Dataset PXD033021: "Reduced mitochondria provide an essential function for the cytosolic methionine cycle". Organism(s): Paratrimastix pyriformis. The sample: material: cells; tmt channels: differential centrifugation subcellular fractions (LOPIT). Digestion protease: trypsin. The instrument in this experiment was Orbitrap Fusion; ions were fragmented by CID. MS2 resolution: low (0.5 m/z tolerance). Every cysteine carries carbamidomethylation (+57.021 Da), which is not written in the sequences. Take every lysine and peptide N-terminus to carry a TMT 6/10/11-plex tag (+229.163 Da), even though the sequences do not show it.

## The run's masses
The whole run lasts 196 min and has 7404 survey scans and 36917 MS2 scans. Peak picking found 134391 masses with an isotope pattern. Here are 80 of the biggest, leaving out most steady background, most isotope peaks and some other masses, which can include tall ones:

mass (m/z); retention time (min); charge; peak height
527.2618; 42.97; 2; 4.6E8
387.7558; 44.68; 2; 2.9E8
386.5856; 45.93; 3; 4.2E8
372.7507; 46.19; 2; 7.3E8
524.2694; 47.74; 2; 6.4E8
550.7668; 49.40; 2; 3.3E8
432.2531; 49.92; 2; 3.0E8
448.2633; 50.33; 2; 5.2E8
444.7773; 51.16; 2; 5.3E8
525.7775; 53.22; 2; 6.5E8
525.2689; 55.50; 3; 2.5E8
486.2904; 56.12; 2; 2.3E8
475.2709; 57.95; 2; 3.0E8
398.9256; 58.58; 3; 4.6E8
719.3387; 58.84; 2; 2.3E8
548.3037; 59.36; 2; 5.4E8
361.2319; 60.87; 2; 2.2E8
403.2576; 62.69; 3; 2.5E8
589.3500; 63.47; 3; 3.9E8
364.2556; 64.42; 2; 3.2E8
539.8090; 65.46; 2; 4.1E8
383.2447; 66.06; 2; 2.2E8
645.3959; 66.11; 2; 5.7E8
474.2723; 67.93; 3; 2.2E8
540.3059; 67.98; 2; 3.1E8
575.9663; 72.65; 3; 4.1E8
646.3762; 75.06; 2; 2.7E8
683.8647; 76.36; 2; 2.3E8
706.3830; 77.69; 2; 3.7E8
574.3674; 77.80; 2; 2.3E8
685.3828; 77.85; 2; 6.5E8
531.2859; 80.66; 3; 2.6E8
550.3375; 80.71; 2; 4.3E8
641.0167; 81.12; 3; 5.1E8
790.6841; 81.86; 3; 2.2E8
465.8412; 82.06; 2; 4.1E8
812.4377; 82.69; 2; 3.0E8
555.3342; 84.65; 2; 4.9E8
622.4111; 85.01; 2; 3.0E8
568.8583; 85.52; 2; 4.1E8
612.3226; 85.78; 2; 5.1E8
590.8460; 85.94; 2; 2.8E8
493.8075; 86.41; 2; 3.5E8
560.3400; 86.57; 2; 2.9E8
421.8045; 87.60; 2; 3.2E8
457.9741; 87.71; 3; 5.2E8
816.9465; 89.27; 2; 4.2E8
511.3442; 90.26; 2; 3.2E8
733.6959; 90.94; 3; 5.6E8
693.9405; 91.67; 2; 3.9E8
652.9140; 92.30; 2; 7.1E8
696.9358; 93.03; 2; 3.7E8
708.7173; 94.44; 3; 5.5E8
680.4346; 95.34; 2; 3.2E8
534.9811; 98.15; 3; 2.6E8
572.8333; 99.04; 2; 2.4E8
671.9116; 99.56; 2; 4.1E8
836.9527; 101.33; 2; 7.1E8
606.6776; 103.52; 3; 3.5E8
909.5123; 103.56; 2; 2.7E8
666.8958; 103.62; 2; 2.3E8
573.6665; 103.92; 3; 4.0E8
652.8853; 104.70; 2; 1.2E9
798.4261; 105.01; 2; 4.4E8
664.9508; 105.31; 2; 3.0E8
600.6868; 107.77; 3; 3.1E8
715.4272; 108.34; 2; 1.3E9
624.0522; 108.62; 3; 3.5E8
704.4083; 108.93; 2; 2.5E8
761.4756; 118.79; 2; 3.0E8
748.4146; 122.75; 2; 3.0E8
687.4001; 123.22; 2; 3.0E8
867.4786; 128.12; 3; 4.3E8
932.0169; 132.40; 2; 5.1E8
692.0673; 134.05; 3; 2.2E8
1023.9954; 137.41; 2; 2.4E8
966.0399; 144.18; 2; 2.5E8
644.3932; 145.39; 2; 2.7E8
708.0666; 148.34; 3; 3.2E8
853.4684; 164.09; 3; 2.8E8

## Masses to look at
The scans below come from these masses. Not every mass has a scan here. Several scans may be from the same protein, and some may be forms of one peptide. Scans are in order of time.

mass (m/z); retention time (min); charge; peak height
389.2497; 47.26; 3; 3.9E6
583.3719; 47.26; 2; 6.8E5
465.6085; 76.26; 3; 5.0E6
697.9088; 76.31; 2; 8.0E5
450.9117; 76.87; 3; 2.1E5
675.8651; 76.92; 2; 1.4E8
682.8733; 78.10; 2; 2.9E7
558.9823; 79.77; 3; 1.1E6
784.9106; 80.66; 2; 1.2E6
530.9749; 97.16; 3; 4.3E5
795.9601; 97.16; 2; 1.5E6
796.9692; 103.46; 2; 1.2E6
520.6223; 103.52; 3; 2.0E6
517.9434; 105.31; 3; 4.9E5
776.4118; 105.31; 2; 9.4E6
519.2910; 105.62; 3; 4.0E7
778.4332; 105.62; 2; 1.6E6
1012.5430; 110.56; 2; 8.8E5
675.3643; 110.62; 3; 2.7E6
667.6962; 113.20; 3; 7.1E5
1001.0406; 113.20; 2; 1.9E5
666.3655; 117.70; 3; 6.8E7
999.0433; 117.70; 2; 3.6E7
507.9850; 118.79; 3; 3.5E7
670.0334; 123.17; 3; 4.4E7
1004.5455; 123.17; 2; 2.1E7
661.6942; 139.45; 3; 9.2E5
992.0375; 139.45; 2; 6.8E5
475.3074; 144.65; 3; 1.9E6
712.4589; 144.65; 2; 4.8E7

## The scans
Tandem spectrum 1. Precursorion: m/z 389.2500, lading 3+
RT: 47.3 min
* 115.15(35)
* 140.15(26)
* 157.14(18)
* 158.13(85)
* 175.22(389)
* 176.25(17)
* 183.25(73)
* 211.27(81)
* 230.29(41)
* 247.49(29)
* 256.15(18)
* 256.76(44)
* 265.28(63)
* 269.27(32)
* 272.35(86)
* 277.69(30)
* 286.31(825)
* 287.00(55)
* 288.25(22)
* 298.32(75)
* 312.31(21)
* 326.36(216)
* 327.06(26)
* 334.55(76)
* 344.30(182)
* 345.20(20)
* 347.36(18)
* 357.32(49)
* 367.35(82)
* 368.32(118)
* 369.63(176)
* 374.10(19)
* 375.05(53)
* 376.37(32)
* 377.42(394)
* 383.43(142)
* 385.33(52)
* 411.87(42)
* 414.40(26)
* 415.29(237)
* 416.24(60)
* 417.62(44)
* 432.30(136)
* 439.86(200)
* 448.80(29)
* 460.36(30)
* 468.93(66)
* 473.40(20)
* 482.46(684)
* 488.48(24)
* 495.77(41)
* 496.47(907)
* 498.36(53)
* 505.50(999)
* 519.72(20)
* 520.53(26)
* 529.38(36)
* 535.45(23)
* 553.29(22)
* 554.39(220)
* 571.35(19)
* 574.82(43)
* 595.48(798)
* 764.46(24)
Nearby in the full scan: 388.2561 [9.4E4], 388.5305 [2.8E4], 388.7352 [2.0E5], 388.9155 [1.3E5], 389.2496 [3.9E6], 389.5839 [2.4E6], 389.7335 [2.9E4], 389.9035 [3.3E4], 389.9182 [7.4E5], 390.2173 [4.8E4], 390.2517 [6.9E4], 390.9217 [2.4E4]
Assigned peaks:
y1+ +R	175.22
y2+ +L	288.25
y3+ +P	385.33
y4+ +L	498.36
y5+ +P	595.48
y5++	298.32
y6++ +R	376.37
y7++ +A	411.87
b1+ +N	344.30
b2+ +A	415.29
b3+ +R	571.35
b3++	286.31
b6++ +PLP	439.86
b7++ +L	496.47
y1-NH3+	158.13
y3-H2O+	367.35
y3-NH3+	368.32
b3-NH3+	554.39
parent-H2O+++	383.43
b2+ M+1	416.24
Possible sequences: {"NARPLPLR": 0.99}
Protein: a variant or close relative of UDP-glucose 6-dehydrogenase (PAPYR_8989, A0ABQ8U9G9)

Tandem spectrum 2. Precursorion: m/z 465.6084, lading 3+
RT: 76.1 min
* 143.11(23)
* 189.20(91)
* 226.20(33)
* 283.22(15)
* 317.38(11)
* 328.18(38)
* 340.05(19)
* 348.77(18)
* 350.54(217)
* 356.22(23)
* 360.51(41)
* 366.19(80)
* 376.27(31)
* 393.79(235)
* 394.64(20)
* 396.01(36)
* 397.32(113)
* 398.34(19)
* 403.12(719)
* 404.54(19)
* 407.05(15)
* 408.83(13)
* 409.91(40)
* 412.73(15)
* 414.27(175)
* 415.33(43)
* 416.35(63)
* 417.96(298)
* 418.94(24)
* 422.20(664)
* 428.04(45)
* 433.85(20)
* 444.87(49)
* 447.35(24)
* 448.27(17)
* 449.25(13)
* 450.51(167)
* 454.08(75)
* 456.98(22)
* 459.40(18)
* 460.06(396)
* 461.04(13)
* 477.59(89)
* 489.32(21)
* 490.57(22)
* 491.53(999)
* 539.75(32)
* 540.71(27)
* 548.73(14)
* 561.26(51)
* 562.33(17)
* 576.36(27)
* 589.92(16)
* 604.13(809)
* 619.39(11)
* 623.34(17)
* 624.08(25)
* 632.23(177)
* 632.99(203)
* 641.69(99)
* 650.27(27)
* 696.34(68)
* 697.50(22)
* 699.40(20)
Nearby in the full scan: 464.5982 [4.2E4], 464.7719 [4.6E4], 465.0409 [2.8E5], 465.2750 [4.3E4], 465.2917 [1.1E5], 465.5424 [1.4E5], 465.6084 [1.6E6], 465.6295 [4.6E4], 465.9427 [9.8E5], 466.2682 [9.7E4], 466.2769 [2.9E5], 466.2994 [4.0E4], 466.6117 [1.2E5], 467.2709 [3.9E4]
Assigned peaks:
y2+ +GL	189.20
y4+ +PQ	414.27
y5+ +F	561.26
y8++ +LTH	456.98
b5++	417.96
b6++ +F	491.53
b8++ +PQ	604.13
b8+++	403.12
b9++ +G	632.23
b9+++	422.20
y4-NH3+ or b8-H2O+++	397.32
parent-H2O+++	460.06
y4+ M+1	415.33
y5+ M+1	562.33
Possible sequences: {"RPLTHFPQGL": 0.85}
Protein: a variant or close relative of UDP-glucose 6-dehydrogenase (PAPYR_8989, A0ABQ8U9G9)

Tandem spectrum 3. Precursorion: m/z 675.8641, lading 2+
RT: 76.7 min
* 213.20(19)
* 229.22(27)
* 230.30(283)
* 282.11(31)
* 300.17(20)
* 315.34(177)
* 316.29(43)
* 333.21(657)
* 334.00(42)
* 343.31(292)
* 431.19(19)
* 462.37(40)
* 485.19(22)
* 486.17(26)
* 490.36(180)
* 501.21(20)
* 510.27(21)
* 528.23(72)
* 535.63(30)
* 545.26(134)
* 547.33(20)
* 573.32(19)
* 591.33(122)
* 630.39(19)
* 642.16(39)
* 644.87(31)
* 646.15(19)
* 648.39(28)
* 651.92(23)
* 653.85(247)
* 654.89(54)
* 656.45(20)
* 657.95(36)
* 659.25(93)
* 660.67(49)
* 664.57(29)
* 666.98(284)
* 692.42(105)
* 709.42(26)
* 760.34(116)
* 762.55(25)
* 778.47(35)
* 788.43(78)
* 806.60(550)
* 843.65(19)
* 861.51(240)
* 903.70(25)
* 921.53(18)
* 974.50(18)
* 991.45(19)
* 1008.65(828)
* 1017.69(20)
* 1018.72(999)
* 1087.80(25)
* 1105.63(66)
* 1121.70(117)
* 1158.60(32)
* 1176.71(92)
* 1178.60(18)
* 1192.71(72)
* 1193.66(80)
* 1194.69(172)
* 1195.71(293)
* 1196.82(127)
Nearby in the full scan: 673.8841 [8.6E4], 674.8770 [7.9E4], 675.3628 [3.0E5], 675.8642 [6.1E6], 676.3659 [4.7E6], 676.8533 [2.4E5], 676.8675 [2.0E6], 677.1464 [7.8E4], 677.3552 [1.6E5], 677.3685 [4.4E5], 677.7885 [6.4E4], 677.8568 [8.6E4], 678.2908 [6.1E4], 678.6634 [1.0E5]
Assigned peaks:
y3+ +SAR	333.21
y5+ +PD	545.26
y6+ +N	659.25
y7+ +T	760.34
y8+ +T	861.51
y9+ +F	1008.65
b1+ +I	343.31
b2+ +F	490.36
b3+ +T	591.33
b4+ +T	692.42
b5+ +N	806.60
b6+ +P	903.70
b7+ +D	1018.72
b8+ +S	1105.63
b9+ +A	1176.71
y2-NH3+	229.22
y5-NH3+	528.23
b5-H2O+	788.43
b9-H2O+	1158.60
a1+	315.34
a2+	462.37
a4+	664.57
a5+	778.47
parent-H2O++	666.98
Possible sequences: {"IFTTNPDSAR": 0.99}
Protein: UDP-glucose 6-dehydrogenase (PAPYR_8989, A0ABQ8U9G9)

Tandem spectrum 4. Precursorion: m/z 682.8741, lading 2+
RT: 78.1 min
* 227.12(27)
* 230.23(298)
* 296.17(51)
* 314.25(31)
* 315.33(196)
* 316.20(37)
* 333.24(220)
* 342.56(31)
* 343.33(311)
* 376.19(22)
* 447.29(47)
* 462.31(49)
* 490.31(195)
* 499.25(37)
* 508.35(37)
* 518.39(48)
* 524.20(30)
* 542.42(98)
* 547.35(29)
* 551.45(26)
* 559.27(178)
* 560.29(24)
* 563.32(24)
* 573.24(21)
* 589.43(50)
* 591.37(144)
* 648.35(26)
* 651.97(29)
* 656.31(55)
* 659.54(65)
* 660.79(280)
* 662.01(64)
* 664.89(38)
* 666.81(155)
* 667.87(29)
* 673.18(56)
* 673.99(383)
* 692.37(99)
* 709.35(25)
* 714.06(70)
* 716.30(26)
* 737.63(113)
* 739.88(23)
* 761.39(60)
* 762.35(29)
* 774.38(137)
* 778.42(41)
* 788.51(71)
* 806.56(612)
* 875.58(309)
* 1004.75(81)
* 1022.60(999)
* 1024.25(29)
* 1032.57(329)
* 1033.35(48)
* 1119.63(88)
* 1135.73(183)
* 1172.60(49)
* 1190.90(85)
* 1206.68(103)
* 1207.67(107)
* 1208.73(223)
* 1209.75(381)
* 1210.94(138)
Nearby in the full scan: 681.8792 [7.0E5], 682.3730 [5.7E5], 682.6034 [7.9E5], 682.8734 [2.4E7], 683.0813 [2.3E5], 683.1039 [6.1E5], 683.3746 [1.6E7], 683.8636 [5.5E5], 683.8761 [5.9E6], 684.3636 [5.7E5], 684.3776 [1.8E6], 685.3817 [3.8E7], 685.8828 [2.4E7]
Assigned peaks:
y3+ +SAR	333.24
y5+ +PE	559.27
y7+ +TN	774.38
y8+ +T	875.58
y9+ +F	1022.60
b1+ +I	343.33
b2+ +F	490.31
b3+ +T	591.37
b4+ +T	692.37
b5+ +N	806.56
b7+ +PE	1032.57
b8+ +S	1119.63
y6-NH3+	656.31
b5-H2O+	788.51
b9-H2O+	1172.60
a1+	315.33
a3+	563.32
parent-H2O++	673.99
y5+ M+1	560.29
Possible sequences: {"IFTTNPESAR": 0.99}
Protein: a variant or close relative of UDP-glucose 6-dehydrogenase (PAPYR_8989, A0ABQ8U9G9)

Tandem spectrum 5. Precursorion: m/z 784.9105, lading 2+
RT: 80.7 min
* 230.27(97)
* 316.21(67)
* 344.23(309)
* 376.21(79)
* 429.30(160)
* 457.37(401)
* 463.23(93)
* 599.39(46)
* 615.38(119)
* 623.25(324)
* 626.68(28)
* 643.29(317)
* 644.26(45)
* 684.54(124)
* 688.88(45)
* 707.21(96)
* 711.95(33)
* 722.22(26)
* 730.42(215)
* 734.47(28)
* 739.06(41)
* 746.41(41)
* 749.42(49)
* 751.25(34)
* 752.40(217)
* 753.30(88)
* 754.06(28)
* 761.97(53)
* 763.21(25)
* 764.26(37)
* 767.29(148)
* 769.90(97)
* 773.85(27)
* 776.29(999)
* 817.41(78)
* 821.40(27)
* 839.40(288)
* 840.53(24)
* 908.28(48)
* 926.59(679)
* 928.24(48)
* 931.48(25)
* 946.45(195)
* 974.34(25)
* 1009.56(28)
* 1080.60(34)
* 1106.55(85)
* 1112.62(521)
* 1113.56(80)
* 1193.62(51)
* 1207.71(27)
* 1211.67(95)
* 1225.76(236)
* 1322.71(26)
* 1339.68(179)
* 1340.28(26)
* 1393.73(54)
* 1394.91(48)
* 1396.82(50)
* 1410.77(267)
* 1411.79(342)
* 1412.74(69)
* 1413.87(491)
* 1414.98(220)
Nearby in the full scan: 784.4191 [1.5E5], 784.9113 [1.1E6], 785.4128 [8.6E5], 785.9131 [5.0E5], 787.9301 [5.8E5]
Assigned peaks:
y1+ +K	376.21
y2+ +S	463.23
y3+ +C	623.25
y4+ +E	752.40
y5+ +S	839.40
y6+ +S	926.59
y7+ +W	1112.62
y8+ +L	1225.76
b1+ +N	344.23
b2+ +L	457.37
b3+ +W	643.29
b4+ +S	730.42
b5+ +S	817.41
b6+ +E	946.45
b7+ +C	1106.55
b8+ +S	1193.62
y4-H2O+	734.47
y5-H2O+	821.40
y8-H2O+	1207.71
a1+	316.21
a2+	429.30
a3+	615.38
parent-H2O++	776.29
b3+ M+1	644.26
y4+ M+1	753.30
y5+ M+1	840.53
y7+ M+1	1113.56
Possible sequences: {"NLWSSECSK": 0.99}
Protein: UDP-glucose 6-dehydrogenase (PAPYR_8989, A0ABQ8U9G9)

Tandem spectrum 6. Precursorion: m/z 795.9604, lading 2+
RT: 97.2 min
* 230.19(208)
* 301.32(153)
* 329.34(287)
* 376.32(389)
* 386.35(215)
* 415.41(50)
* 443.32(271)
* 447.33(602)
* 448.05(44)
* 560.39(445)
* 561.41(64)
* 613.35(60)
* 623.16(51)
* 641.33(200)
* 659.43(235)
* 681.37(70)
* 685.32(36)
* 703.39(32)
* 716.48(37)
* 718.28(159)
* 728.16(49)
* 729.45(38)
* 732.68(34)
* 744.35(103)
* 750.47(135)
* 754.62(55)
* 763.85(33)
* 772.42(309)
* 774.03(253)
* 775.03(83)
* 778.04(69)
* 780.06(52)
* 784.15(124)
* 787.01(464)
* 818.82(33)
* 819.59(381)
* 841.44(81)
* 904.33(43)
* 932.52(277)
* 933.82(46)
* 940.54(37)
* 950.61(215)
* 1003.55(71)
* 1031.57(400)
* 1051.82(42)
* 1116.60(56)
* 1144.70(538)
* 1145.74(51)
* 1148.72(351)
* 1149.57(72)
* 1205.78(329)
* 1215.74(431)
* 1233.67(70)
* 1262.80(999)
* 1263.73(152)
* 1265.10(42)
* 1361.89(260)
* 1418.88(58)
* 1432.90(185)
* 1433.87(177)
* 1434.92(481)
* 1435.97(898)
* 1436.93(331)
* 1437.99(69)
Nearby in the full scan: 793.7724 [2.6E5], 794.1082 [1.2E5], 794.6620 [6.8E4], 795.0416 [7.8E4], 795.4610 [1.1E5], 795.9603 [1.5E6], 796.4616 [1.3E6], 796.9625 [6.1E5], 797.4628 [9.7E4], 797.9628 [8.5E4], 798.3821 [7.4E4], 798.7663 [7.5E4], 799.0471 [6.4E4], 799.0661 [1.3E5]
Assigned peaks:
y1+ +K	376.32
y2+ +A	447.33
y3+ +I	560.39
y4+ +V	659.43
y5+ +C	819.59
y6+ +M	950.61
y8+ +PT	1148.72
y9+ +G	1205.78
y10+ +G	1262.80
b1+ +V	329.34
b2+ +G	386.35
b3+ +G	443.32
b5+ +PT	641.33
b6+ +M	772.42
b7+ +C	932.52
b8+ +V	1031.57
b9+ +I	1144.70
b10+ +A	1215.74
b6-H2O+	754.62
a1+	301.32
a3+	415.41
a8+	1003.55
a9+	1116.60
parent-H2O++	787.01
y3+ M+1	561.41
b9+ M+1	1145.74
y8+ M+1	1149.57
y10+ M+1	1263.73
Possible sequences: {"VGGPTMCVIAK": 0.99}
Protein: UDP-glucose 6-dehydrogenase (PAPYR_8989, A0ABQ8U9G9)

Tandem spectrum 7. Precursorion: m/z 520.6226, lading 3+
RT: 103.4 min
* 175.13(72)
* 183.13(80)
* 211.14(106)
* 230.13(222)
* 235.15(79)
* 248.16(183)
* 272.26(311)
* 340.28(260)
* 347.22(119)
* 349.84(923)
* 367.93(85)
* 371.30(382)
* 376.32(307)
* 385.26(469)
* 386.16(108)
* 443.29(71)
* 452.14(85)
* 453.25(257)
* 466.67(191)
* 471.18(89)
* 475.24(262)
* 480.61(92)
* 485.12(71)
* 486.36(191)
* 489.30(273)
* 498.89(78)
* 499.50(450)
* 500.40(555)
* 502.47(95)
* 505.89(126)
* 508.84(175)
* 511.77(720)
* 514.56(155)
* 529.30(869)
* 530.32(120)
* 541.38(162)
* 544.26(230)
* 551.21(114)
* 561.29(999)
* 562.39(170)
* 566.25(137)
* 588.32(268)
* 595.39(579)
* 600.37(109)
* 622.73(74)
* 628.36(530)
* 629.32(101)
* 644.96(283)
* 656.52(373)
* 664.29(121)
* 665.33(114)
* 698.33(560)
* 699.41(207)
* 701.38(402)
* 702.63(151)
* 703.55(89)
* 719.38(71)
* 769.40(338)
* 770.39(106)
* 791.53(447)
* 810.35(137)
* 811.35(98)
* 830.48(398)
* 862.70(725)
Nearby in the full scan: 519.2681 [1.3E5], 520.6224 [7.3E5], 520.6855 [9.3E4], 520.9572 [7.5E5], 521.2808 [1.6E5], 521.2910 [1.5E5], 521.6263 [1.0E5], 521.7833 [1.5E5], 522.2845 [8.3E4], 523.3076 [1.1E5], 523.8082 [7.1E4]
Assigned peaks:
y1+ +R	175.13
y2+ +P	272.26
y3+ +V	371.30
y4+ +W[Trp->Kynurenin]	561.29
y5+ +H	698.33
y5++	349.84
y6+ +A	769.40
y6++	385.26
y7++ +Y	466.67
b3+ +LAD	529.30
b4+ +V	628.36
b5+ +Y	791.53
b7++ +AH	500.40
b8++ +W[Trp->Kynurenin]	595.39
b9++ +V	644.96
y4-NH3+	544.26
a4+ or y10-H2O++	600.37
b3+ M+1	530.32
y4+ M+1	562.39
b4+ M+1	629.32
y5+ M+1	699.41
y6+ M+1	770.39
Possible sequences: {"LADVYAHW[Trp->Kynurenin]VPR": 0.90}
Protein: UDP-glucose 6-dehydrogenase (PAPYR_8989, A0ABQ8U9G9)

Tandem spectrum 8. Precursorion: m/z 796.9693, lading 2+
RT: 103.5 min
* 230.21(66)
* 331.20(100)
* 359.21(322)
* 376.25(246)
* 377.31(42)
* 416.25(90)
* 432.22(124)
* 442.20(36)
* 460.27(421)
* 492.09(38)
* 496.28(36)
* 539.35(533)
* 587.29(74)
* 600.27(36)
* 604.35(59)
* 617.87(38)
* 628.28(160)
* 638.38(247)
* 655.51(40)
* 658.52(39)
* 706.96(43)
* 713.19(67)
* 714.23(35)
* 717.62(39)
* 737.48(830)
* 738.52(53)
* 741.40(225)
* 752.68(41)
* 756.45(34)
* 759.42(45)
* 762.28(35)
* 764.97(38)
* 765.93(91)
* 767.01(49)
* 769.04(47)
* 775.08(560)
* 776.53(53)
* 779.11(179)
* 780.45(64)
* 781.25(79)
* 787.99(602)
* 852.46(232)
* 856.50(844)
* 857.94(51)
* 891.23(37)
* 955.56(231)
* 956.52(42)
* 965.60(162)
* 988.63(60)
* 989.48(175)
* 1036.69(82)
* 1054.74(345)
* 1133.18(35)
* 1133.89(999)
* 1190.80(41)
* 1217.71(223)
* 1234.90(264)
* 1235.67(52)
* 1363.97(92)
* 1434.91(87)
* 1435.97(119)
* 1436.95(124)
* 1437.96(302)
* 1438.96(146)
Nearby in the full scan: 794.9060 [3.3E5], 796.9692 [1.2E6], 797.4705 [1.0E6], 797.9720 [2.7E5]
Assigned peaks:
y1+ +K	376.25
y2+ +Y	539.35
y3+ +V	638.38
y4+ +V	737.48
y5+ +D	852.46
y6+ +L	965.60
y7+ +A	1036.69
y8+ +P	1133.89
y9+ +T	1234.90
y9++	617.87
b1+ +E	359.21
b2+ +T	460.27
b4+ +PA	628.28
b5+ +L	741.40
b6+ +D	856.50
b7+ +V	955.56
b8+ +V	1054.74
b9+ +Y	1217.71
b2-H2O+	442.20
a1+	331.20
a2+	432.22
a4+	600.27
parent-H2O++	787.99
y1+ M+1	377.31
y4+ M+1	738.52
b7+ M+1	956.52
Possible sequences: {"ETPALDVVYK": 0.99}
Protein: UDP-glucose 6-dehydrogenase (PAPYR_8989, A0ABQ8U9G9)

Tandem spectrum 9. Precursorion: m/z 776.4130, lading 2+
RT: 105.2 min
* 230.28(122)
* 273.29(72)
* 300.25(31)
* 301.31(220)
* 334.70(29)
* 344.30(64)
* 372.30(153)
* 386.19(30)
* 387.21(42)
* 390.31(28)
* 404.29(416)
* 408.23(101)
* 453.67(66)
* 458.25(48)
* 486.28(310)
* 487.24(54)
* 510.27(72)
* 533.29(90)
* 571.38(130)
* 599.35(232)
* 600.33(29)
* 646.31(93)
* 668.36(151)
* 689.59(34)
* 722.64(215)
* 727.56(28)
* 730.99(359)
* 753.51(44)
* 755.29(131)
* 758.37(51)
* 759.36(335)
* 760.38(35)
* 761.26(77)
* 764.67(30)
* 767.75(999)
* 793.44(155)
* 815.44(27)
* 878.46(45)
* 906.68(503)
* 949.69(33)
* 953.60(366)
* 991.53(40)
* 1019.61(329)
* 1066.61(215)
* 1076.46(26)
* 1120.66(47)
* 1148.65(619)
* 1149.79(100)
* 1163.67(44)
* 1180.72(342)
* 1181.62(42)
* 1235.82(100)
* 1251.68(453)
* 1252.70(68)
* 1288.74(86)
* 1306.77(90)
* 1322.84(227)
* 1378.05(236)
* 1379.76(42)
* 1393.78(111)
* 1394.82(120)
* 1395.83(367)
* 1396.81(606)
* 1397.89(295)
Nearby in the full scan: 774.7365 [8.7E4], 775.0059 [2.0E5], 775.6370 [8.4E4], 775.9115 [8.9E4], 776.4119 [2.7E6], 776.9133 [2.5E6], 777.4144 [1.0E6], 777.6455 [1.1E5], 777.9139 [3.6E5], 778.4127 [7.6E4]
Assigned peaks:
y4+	404.29
y5+ +E	533.29
y6+ +L	646.31
y7+ +F	793.44
y8+ +C	953.60
y9+ +L	1066.61
y10+ +N	1180.72
y11+ +A	1251.68
b1+ +A	301.31
b2+ +A	372.30
b3+ +N	486.28
b4+ +L	599.35
b5+ +C	759.36
b6+ +F	906.68
b7+ +L	1019.61
b8+ +E	1148.65
b9+ +S	1235.82
b10+ +A	1306.77
y3-NH3+	300.25
y4-H2O+	386.19
y4-NH3+	387.21
y10-NH3+	1163.67
b10-H2O+	1288.74
a1+	273.29
a2+	344.30
a3+	458.25
a4+	571.38
a6+	878.46
a7+	991.53
a8+	1120.66
parent-H2O++	767.75
b3+ M+1	487.24
b4+ M+1	600.33
b5+ M+1	760.38
b8+ M+1	1149.79
y10+ M+1	1181.62
y11+ M+1	1252.70
Possible sequences: {"AANLCFLESAAR": 0.99}
Protein: UDP-glucose 6-dehydrogenase (PAPYR_8989, A0ABQ8U9G9)

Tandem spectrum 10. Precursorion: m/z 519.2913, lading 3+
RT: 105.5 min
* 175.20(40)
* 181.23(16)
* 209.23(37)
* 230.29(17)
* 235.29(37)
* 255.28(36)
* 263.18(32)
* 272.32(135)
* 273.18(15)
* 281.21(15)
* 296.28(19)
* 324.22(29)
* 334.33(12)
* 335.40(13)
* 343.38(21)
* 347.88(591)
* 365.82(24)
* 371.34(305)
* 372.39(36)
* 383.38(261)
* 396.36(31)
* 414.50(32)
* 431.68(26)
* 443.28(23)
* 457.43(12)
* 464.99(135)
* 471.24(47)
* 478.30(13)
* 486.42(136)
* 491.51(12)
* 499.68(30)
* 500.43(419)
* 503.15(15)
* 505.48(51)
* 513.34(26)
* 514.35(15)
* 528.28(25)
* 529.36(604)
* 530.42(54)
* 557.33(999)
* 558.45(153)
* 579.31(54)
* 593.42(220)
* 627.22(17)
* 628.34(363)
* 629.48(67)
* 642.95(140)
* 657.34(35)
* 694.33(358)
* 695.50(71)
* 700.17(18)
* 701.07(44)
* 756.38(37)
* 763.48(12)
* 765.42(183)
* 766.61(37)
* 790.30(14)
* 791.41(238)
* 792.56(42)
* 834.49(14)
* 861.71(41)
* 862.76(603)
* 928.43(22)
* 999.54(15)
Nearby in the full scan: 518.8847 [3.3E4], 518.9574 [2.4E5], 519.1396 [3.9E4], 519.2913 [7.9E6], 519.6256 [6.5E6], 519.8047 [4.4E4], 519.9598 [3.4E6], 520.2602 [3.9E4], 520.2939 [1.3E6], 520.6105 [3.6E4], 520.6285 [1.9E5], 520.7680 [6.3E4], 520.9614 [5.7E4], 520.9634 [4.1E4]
Relative to scan 7, this peptide measures about 3.99 Da lighter. Recurring here: that scan's b3+, b4+, b5+, b7++, y1+, y2+ and y3+. Moved by the same mass, divided by the ion's charge: scan 7's b8++ to 593.42, b9++ to 642.95, y4+ to 557.33, y5+ to 694.33, y5++ to 347.88.
Assigned peaks:
y1+ +R	175.20
y2+ +P	272.32
y3+ +V	371.34
y4+ +W	557.33
y5+ +H	694.33
y5++	347.88
y6+ +A	765.42
y6++	383.38
y7+ +Y	928.43
y7++	464.99
b2+ +LA	414.50
b3+ +D	529.36
b4+ +V	628.34
b5+ +Y	791.41
b6++ +A	431.68
b7+ +H	999.54
b7++	500.43
b8++ +W	593.42
b9++ +V	642.95
y3+ M+1	372.39
b3+ M+1	530.42
y4+ M+1	558.45
b4+ M+1	629.48
y5+ M+1	695.50
y6+ M+1	766.61
b5+ M+1	792.56
Possible sequences: {"LADVYAHWVPR": 0.99}
Protein: UDP-glucose 6-dehydrogenase (PAPYR_8989, A0ABQ8U9G9)

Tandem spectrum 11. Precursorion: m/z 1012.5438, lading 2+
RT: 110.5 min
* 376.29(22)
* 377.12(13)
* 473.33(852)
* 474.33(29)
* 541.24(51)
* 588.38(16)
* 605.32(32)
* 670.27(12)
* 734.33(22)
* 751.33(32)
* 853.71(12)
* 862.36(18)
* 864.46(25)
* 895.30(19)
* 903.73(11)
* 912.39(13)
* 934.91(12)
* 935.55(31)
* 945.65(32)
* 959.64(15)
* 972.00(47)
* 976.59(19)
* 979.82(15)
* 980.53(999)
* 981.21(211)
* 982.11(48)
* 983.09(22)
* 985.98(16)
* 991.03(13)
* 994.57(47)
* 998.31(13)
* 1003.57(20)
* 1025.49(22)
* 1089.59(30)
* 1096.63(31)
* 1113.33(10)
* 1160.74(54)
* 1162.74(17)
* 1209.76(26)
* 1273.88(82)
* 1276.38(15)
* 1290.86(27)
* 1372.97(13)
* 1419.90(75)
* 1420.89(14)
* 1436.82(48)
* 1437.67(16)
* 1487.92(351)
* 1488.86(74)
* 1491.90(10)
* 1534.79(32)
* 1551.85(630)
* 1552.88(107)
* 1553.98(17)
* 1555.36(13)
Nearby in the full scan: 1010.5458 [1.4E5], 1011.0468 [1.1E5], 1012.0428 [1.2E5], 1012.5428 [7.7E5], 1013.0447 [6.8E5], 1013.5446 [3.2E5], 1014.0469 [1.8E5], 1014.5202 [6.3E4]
Assigned peaks:
y1+ +K	376.29
y2+ +P	473.33
y4+ +YD	751.33
y5+ +I	864.46
y6+ +A	935.55
y10+	1290.86
b3+ +M[Oxidation]LD	605.32
b4+ +E	734.33
b8+	1089.59
b9+ +A	1160.74
b11+ +IY	1436.82
b12+ +D	1551.85
b10+ or y10-NH3+	1273.88
y2+ M+1	474.33
b11+ M+1	1437.67
b12+ M+1	1552.88
Possible sequences: {"M[Oxidation]LDEGANLAIYDPK": 0.99}
Protein: UDP-glucose 6-dehydrogenase (PAPYR_8989, A0ABQ8U9G9)

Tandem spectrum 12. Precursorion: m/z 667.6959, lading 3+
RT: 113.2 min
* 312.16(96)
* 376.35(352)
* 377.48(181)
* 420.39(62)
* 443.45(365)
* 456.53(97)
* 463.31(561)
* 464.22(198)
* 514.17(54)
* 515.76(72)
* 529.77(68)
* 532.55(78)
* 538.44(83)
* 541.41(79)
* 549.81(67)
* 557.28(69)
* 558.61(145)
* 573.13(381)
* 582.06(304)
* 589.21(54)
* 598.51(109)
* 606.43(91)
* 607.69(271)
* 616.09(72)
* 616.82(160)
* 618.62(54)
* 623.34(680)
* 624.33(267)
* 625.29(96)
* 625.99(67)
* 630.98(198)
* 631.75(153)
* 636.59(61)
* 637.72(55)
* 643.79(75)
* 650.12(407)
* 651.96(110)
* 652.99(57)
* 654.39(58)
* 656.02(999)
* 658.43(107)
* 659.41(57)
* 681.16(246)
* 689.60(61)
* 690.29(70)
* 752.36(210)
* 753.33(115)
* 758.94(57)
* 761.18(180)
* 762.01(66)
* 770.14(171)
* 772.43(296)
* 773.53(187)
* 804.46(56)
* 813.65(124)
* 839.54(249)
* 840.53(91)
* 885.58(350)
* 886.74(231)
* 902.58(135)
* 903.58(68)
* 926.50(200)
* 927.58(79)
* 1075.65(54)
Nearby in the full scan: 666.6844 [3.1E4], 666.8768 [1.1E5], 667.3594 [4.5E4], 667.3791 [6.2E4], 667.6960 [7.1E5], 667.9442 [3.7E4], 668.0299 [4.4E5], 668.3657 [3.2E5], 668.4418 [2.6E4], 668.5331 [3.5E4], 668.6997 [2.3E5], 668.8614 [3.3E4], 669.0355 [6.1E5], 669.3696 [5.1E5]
Relative to scan 5, the neutral mass is about 432.26 Da heavier. Shared peaks include scan 5's y1+, y2+, y3+, y4+, y5+ and y6+. Shifted by that mass: scan 5's b3+ to 1075.65 (b7+ here).
Assigned peaks:
y1+ +K	376.35
y2+ +S	463.31
y3+ +C	623.34
y3++	312.16
y4+ +E	752.36
y5+ +S	839.54
y5++	420.39
y6+ +S	926.50
b3+ +IIT	557.28
b4+ +T	658.43
b5+ +N	772.43
b6+ +L	885.58
b6++	443.45
b7+ +W[Trp->Kynurenin]	1075.65
b7++	538.44
b8++ +S	582.06
b11++ +SEC	770.14
b12++ +S	813.65
y7-H2O++	549.81
b8-H2O++	573.13
b12-H2O++	804.46
y2+ M+1	464.22
y3+ M+1	624.33
b4+ M+1	659.41
y4+ M+1	753.33
y5+ M+1	840.53
b6+ M+1	886.74
y6+ M+1	927.58
Possible sequences: {"IITTNLW[Trp->Kynurenin]SSECSK": 0.90}
Protein: UDP-glucose 6-dehydrogenase (PAPYR_8989, A0ABQ8U9G9)

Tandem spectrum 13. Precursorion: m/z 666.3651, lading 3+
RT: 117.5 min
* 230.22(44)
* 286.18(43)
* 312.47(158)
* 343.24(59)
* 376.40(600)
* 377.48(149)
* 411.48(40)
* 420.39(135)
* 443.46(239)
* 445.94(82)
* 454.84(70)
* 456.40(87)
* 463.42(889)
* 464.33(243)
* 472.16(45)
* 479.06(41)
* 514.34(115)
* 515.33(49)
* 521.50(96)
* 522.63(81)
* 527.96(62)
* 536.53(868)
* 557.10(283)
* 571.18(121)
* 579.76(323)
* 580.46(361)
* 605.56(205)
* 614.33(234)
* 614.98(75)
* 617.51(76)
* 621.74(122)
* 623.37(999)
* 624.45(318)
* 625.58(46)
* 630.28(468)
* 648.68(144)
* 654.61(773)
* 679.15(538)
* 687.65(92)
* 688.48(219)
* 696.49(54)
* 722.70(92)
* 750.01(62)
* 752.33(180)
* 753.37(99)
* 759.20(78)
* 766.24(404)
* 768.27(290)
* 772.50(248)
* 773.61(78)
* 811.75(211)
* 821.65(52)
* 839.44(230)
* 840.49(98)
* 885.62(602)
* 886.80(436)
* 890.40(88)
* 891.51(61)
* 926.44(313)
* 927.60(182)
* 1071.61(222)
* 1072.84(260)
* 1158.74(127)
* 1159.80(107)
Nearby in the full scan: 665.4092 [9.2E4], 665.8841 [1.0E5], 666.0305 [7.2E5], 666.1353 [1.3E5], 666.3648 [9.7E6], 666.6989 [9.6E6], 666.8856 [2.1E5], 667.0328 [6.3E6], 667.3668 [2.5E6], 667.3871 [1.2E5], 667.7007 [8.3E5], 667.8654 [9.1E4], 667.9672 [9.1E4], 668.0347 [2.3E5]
Against scan 12, the neutral mass is about 3.99 Da lighter. Recurring here: scan 12's y1+, y2+, y3+, y3++, y4+, y5+, y5++ and y6+. Moved by the same mass, divided by the ion's charge: that scan's b7+ to 1071.61, b7++ to 536.53, b8++ to 579.76, b11++ to 768.27, b12++ to 811.75.
Assigned peaks:
y1+ +K	376.40
y2+ +S	463.42
y3+ +C	623.37
y3++	312.47
y4+ +E	752.33
y5+ +S	839.44
y5++	420.39
y6+ +S	926.44
y7++ +W	557.10
b1+ +I	343.24
b2+ +I	456.40
b5+ +TTN	772.50
b6+ +L	885.62
b6++	443.46
b7+ +W	1071.61
b7++	536.53
b8+ +S	1158.74
b8++	579.76
b11++ +SEC	768.27
b12++ +S	811.75
y6-H2O++	454.84
b9-H2O++	614.33
b10-H2O++	679.15
y1+ M+1	377.48
y2+ M+1	464.33
y3+ M+1	624.45
y4+ M+1	753.37
b5+ M+1	773.61
y5+ M+1	840.49
b6+ M+1	886.80
y6+ M+1	927.60
b8+ M+1	1159.80
Possible sequences: {"IITTNLWSSECSK": 0.99}
Protein: UDP-glucose 6-dehydrogenase (PAPYR_8989, A0ABQ8U9G9)

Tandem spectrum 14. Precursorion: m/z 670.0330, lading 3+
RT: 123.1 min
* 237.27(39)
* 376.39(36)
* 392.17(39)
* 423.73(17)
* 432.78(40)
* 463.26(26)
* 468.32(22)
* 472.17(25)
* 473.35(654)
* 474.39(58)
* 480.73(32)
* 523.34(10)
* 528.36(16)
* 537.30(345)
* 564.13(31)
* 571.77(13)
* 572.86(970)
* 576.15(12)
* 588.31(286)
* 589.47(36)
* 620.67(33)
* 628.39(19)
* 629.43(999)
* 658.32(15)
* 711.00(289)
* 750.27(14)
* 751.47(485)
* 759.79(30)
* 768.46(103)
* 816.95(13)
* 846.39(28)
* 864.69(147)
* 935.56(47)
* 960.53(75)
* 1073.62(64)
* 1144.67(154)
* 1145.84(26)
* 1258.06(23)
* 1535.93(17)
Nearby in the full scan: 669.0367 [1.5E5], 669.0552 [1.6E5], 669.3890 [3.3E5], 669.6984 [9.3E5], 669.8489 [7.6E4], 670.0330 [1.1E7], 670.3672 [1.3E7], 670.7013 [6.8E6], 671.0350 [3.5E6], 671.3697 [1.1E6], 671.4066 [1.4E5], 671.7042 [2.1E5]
Against scan 11, this peptide measures about 16.00 Da lighter. Recurring here: scan 11's y2+, y4+, y5+ and y6+. Shifted by that mass: scan 11's b8+ to 1073.62, b9+ to 1144.67, b12+ to 1535.93.
Assigned peaks:
y2+ +PK	473.35
y2++	237.27
y3+ +D	588.31
y4+ +Y	751.47
y5+ +I	864.69
y5++	432.78
y6+ +A	935.56
y6++	468.32
b2+ +ML	474.39
b6+	846.39
b7+ +N	960.53
b7++	480.73
b8+ +L	1073.62
b8++	537.30
b9+ +A	1144.67
b9++	572.86
b10++ +I	629.43
b12+ +YD	1535.93
b9+ M+1	1145.84
Possible sequences: {"MLDEGANLAIYDPK": 0.99}
Protein: UDP-glucose 6-dehydrogenase (PAPYR_8989, A0ABQ8U9G9)

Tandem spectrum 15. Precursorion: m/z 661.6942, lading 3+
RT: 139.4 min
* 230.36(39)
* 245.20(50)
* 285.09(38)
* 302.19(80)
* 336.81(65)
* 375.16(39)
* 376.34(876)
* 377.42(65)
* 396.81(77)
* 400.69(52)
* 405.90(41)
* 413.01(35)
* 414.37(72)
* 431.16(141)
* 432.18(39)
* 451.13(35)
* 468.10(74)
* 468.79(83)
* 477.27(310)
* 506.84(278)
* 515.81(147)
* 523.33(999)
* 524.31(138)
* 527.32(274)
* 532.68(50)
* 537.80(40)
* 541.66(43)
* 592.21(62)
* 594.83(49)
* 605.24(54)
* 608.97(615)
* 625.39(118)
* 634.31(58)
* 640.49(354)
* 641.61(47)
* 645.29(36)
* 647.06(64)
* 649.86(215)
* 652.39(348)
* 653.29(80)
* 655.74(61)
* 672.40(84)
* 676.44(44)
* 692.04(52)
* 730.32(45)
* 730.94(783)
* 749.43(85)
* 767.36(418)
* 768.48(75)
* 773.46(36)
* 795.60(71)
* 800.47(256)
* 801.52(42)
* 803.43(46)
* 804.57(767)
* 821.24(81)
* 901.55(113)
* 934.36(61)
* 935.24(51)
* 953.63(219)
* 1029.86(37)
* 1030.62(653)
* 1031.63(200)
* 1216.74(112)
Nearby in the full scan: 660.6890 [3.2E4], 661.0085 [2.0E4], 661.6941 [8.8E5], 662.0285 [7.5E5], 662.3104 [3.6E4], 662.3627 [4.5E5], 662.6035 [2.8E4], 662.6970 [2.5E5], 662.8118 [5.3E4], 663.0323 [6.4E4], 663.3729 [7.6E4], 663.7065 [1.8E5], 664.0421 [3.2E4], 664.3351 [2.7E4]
Assigned peaks:
y1+ +K	376.34
y2+ +F	523.33
y3+ +E	652.39
y4+ +D	767.36
y5+ +W	953.63
y5++	477.27
y7++ +TE	592.21
y8++ +C	672.40
b2+ +AI	414.37
b3+ +I	527.32
b4+ +I	640.49
b5+ +C	800.47
b6+ +T	901.55
b7+ +E	1030.62
b7++	515.81
b8+ +W	1216.74
b8++	608.97
b10++ +DE	730.94
b11++ +F	804.57
y3-H2O+	634.31
y4-H2O+	749.43
b7-H2O++	506.84
y1+ M+1	377.42
y2+ M+1	524.31
b4+ M+1	641.61
y3+ M+1	653.29
y4+ M+1	768.48
b5+ M+1	801.52
b7+ M+1	1031.63
Possible sequences: {"AIIICTEWDEFK": 0.99}
Protein: a variant or close relative of UDP-glucose 6-dehydrogenase (PAPYR_8989, A0ABQ8U9G9)

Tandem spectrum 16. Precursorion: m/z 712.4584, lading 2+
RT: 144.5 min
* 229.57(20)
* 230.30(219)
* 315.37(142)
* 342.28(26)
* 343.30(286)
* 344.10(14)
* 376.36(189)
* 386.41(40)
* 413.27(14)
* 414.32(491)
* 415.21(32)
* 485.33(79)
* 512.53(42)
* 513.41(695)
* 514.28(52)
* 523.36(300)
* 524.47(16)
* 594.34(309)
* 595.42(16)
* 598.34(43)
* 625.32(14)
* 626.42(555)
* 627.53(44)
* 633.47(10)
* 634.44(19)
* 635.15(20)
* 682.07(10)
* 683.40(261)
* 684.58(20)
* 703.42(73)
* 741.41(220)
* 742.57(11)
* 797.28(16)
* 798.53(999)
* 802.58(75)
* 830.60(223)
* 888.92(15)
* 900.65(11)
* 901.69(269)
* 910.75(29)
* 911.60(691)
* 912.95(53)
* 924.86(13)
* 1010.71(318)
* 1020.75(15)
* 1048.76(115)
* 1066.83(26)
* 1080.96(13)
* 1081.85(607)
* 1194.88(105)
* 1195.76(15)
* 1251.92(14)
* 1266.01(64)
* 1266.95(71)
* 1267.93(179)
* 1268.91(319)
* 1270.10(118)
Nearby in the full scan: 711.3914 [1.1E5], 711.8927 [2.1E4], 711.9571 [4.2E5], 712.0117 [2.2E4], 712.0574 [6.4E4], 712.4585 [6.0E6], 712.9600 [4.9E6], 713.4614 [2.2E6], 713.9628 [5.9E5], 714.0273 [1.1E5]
Assigned peaks:
y1+ +K	376.36
y2+ +F	523.36
y3+ +A	594.34
y4+ +F	741.41
y5+ +G	798.53
y6+ +L	911.60
y7+ +V	1010.71
y8+ +A	1081.85
b1+ +I	343.30
b2+ +A	414.32
b3+ +V	513.41
b4+ +L	626.42
b5+ +G	683.40
b6+ +F	830.60
b7+ +A	901.69
b8+ +F	1048.76
a1+	315.37
a2+	386.41
a3+	485.33
a6+	802.58
parent-H2O++	703.42
b2+ M+1	415.21
b3+ M+1	514.28
y2+ M+1	524.47
y3+ M+1	595.42
b4+ M+1	627.53
b5+ M+1	684.58
y4+ M+1	742.57
Possible sequences: {"IAVLGFAFK": 0.99}
Protein: UDP-glucose 6-dehydrogenase (PAPYR_8989, A0ABQ8U9G9)

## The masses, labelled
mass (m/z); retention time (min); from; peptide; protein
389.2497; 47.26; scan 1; NARPLPLR; a variant or close relative of UDP-glucose 6-dehydrogenase (A0ABQ8U9G9)
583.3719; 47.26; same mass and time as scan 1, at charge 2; NARPLPLR; a variant or close relative of UDP-glucose 6-dehydrogenase (A0ABQ8U9G9)
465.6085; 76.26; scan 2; RPLTHFPQGL; a variant or close relative of UDP-glucose 6-dehydrogenase (A0ABQ8U9G9)
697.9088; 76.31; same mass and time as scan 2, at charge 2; RPLTHFPQGL; a variant or close relative of UDP-glucose 6-dehydrogenase (A0ABQ8U9G9)
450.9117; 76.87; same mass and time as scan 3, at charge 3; IFTTNPDSAR; UDP-glucose 6-dehydrogenase (A0ABQ8U9G9)
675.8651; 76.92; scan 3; IFTTNPDSAR; UDP-glucose 6-dehydrogenase (A0ABQ8U9G9)
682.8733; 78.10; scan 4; IFTTNPESAR; a variant or close relative of UDP-glucose 6-dehydrogenase (A0ABQ8U9G9)
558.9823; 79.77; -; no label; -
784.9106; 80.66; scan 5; NLWSSECSK; UDP-glucose 6-dehydrogenase (A0ABQ8U9G9)
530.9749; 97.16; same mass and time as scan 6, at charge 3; VGGPTMCVIAK; UDP-glucose 6-dehydrogenase (A0ABQ8U9G9)
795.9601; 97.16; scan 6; VGGPTMCVIAK; UDP-glucose 6-dehydrogenase (A0ABQ8U9G9)
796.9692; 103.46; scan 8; ETPALDVVYK; UDP-glucose 6-dehydrogenase (A0ABQ8U9G9)
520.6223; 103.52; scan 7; LADVYAHW[Trp->Kynurenin]VPR; UDP-glucose 6-dehydrogenase (A0ABQ8U9G9)
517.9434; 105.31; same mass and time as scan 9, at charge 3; AANLCFLESAAR; UDP-glucose 6-dehydrogenase (A0ABQ8U9G9)
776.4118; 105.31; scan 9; AANLCFLESAAR; UDP-glucose 6-dehydrogenase (A0ABQ8U9G9)
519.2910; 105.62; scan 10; LADVYAHWVPR; UDP-glucose 6-dehydrogenase (A0ABQ8U9G9)
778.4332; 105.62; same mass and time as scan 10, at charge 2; LADVYAHWVPR; UDP-glucose 6-dehydrogenase (A0ABQ8U9G9)
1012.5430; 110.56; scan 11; M[Oxidation]LDEGANLAIYDPK; UDP-glucose 6-dehydrogenase (A0ABQ8U9G9)
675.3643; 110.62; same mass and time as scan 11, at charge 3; M[Oxidation]LDEGANLAIYDPK; UDP-glucose 6-dehydrogenase (A0ABQ8U9G9)
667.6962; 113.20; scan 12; IITTNLW[Trp->Kynurenin]SSECSK; UDP-glucose 6-dehydrogenase (A0ABQ8U9G9)
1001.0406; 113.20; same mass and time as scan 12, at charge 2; IITTNLW[Trp->Kynurenin]SSECSK; UDP-glucose 6-dehydrogenase (A0ABQ8U9G9)
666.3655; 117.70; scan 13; IITTNLWSSECSK; UDP-glucose 6-dehydrogenase (A0ABQ8U9G9)
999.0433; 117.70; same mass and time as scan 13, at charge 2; IITTNLWSSECSK; UDP-glucose 6-dehydrogenase (A0ABQ8U9G9)
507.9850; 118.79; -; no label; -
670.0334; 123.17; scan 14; MLDEGANLAIYDPK; UDP-glucose 6-dehydrogenase (A0ABQ8U9G9)
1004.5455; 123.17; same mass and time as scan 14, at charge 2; MLDEGANLAIYDPK; UDP-glucose 6-dehydrogenase (A0ABQ8U9G9)
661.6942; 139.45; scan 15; AIIICTEWDEFK; a variant or close relative of UDP-glucose 6-dehydrogenase (A0ABQ8U9G9)
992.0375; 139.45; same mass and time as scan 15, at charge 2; AIIICTEWDEFK; a variant or close relative of UDP-glucose 6-dehydrogenase (A0ABQ8U9G9)
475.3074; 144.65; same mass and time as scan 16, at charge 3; IAVLGFAFK; UDP-glucose 6-dehydrogenase (A0ABQ8U9G9)
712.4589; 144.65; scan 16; IAVLGFAFK; UDP-glucose 6-dehydrogenase (A0ABQ8U9G9)

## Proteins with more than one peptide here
- Scans 1, 2, 3, 4, 5, 6, 7, 8, 9, 10, 11, 12, 13, 14, 15 and 16: 13 peptides of UDP-glucose 6-dehydrogenase (PAPYR_8989, A0ABQ8U9G9) or of its close relatives.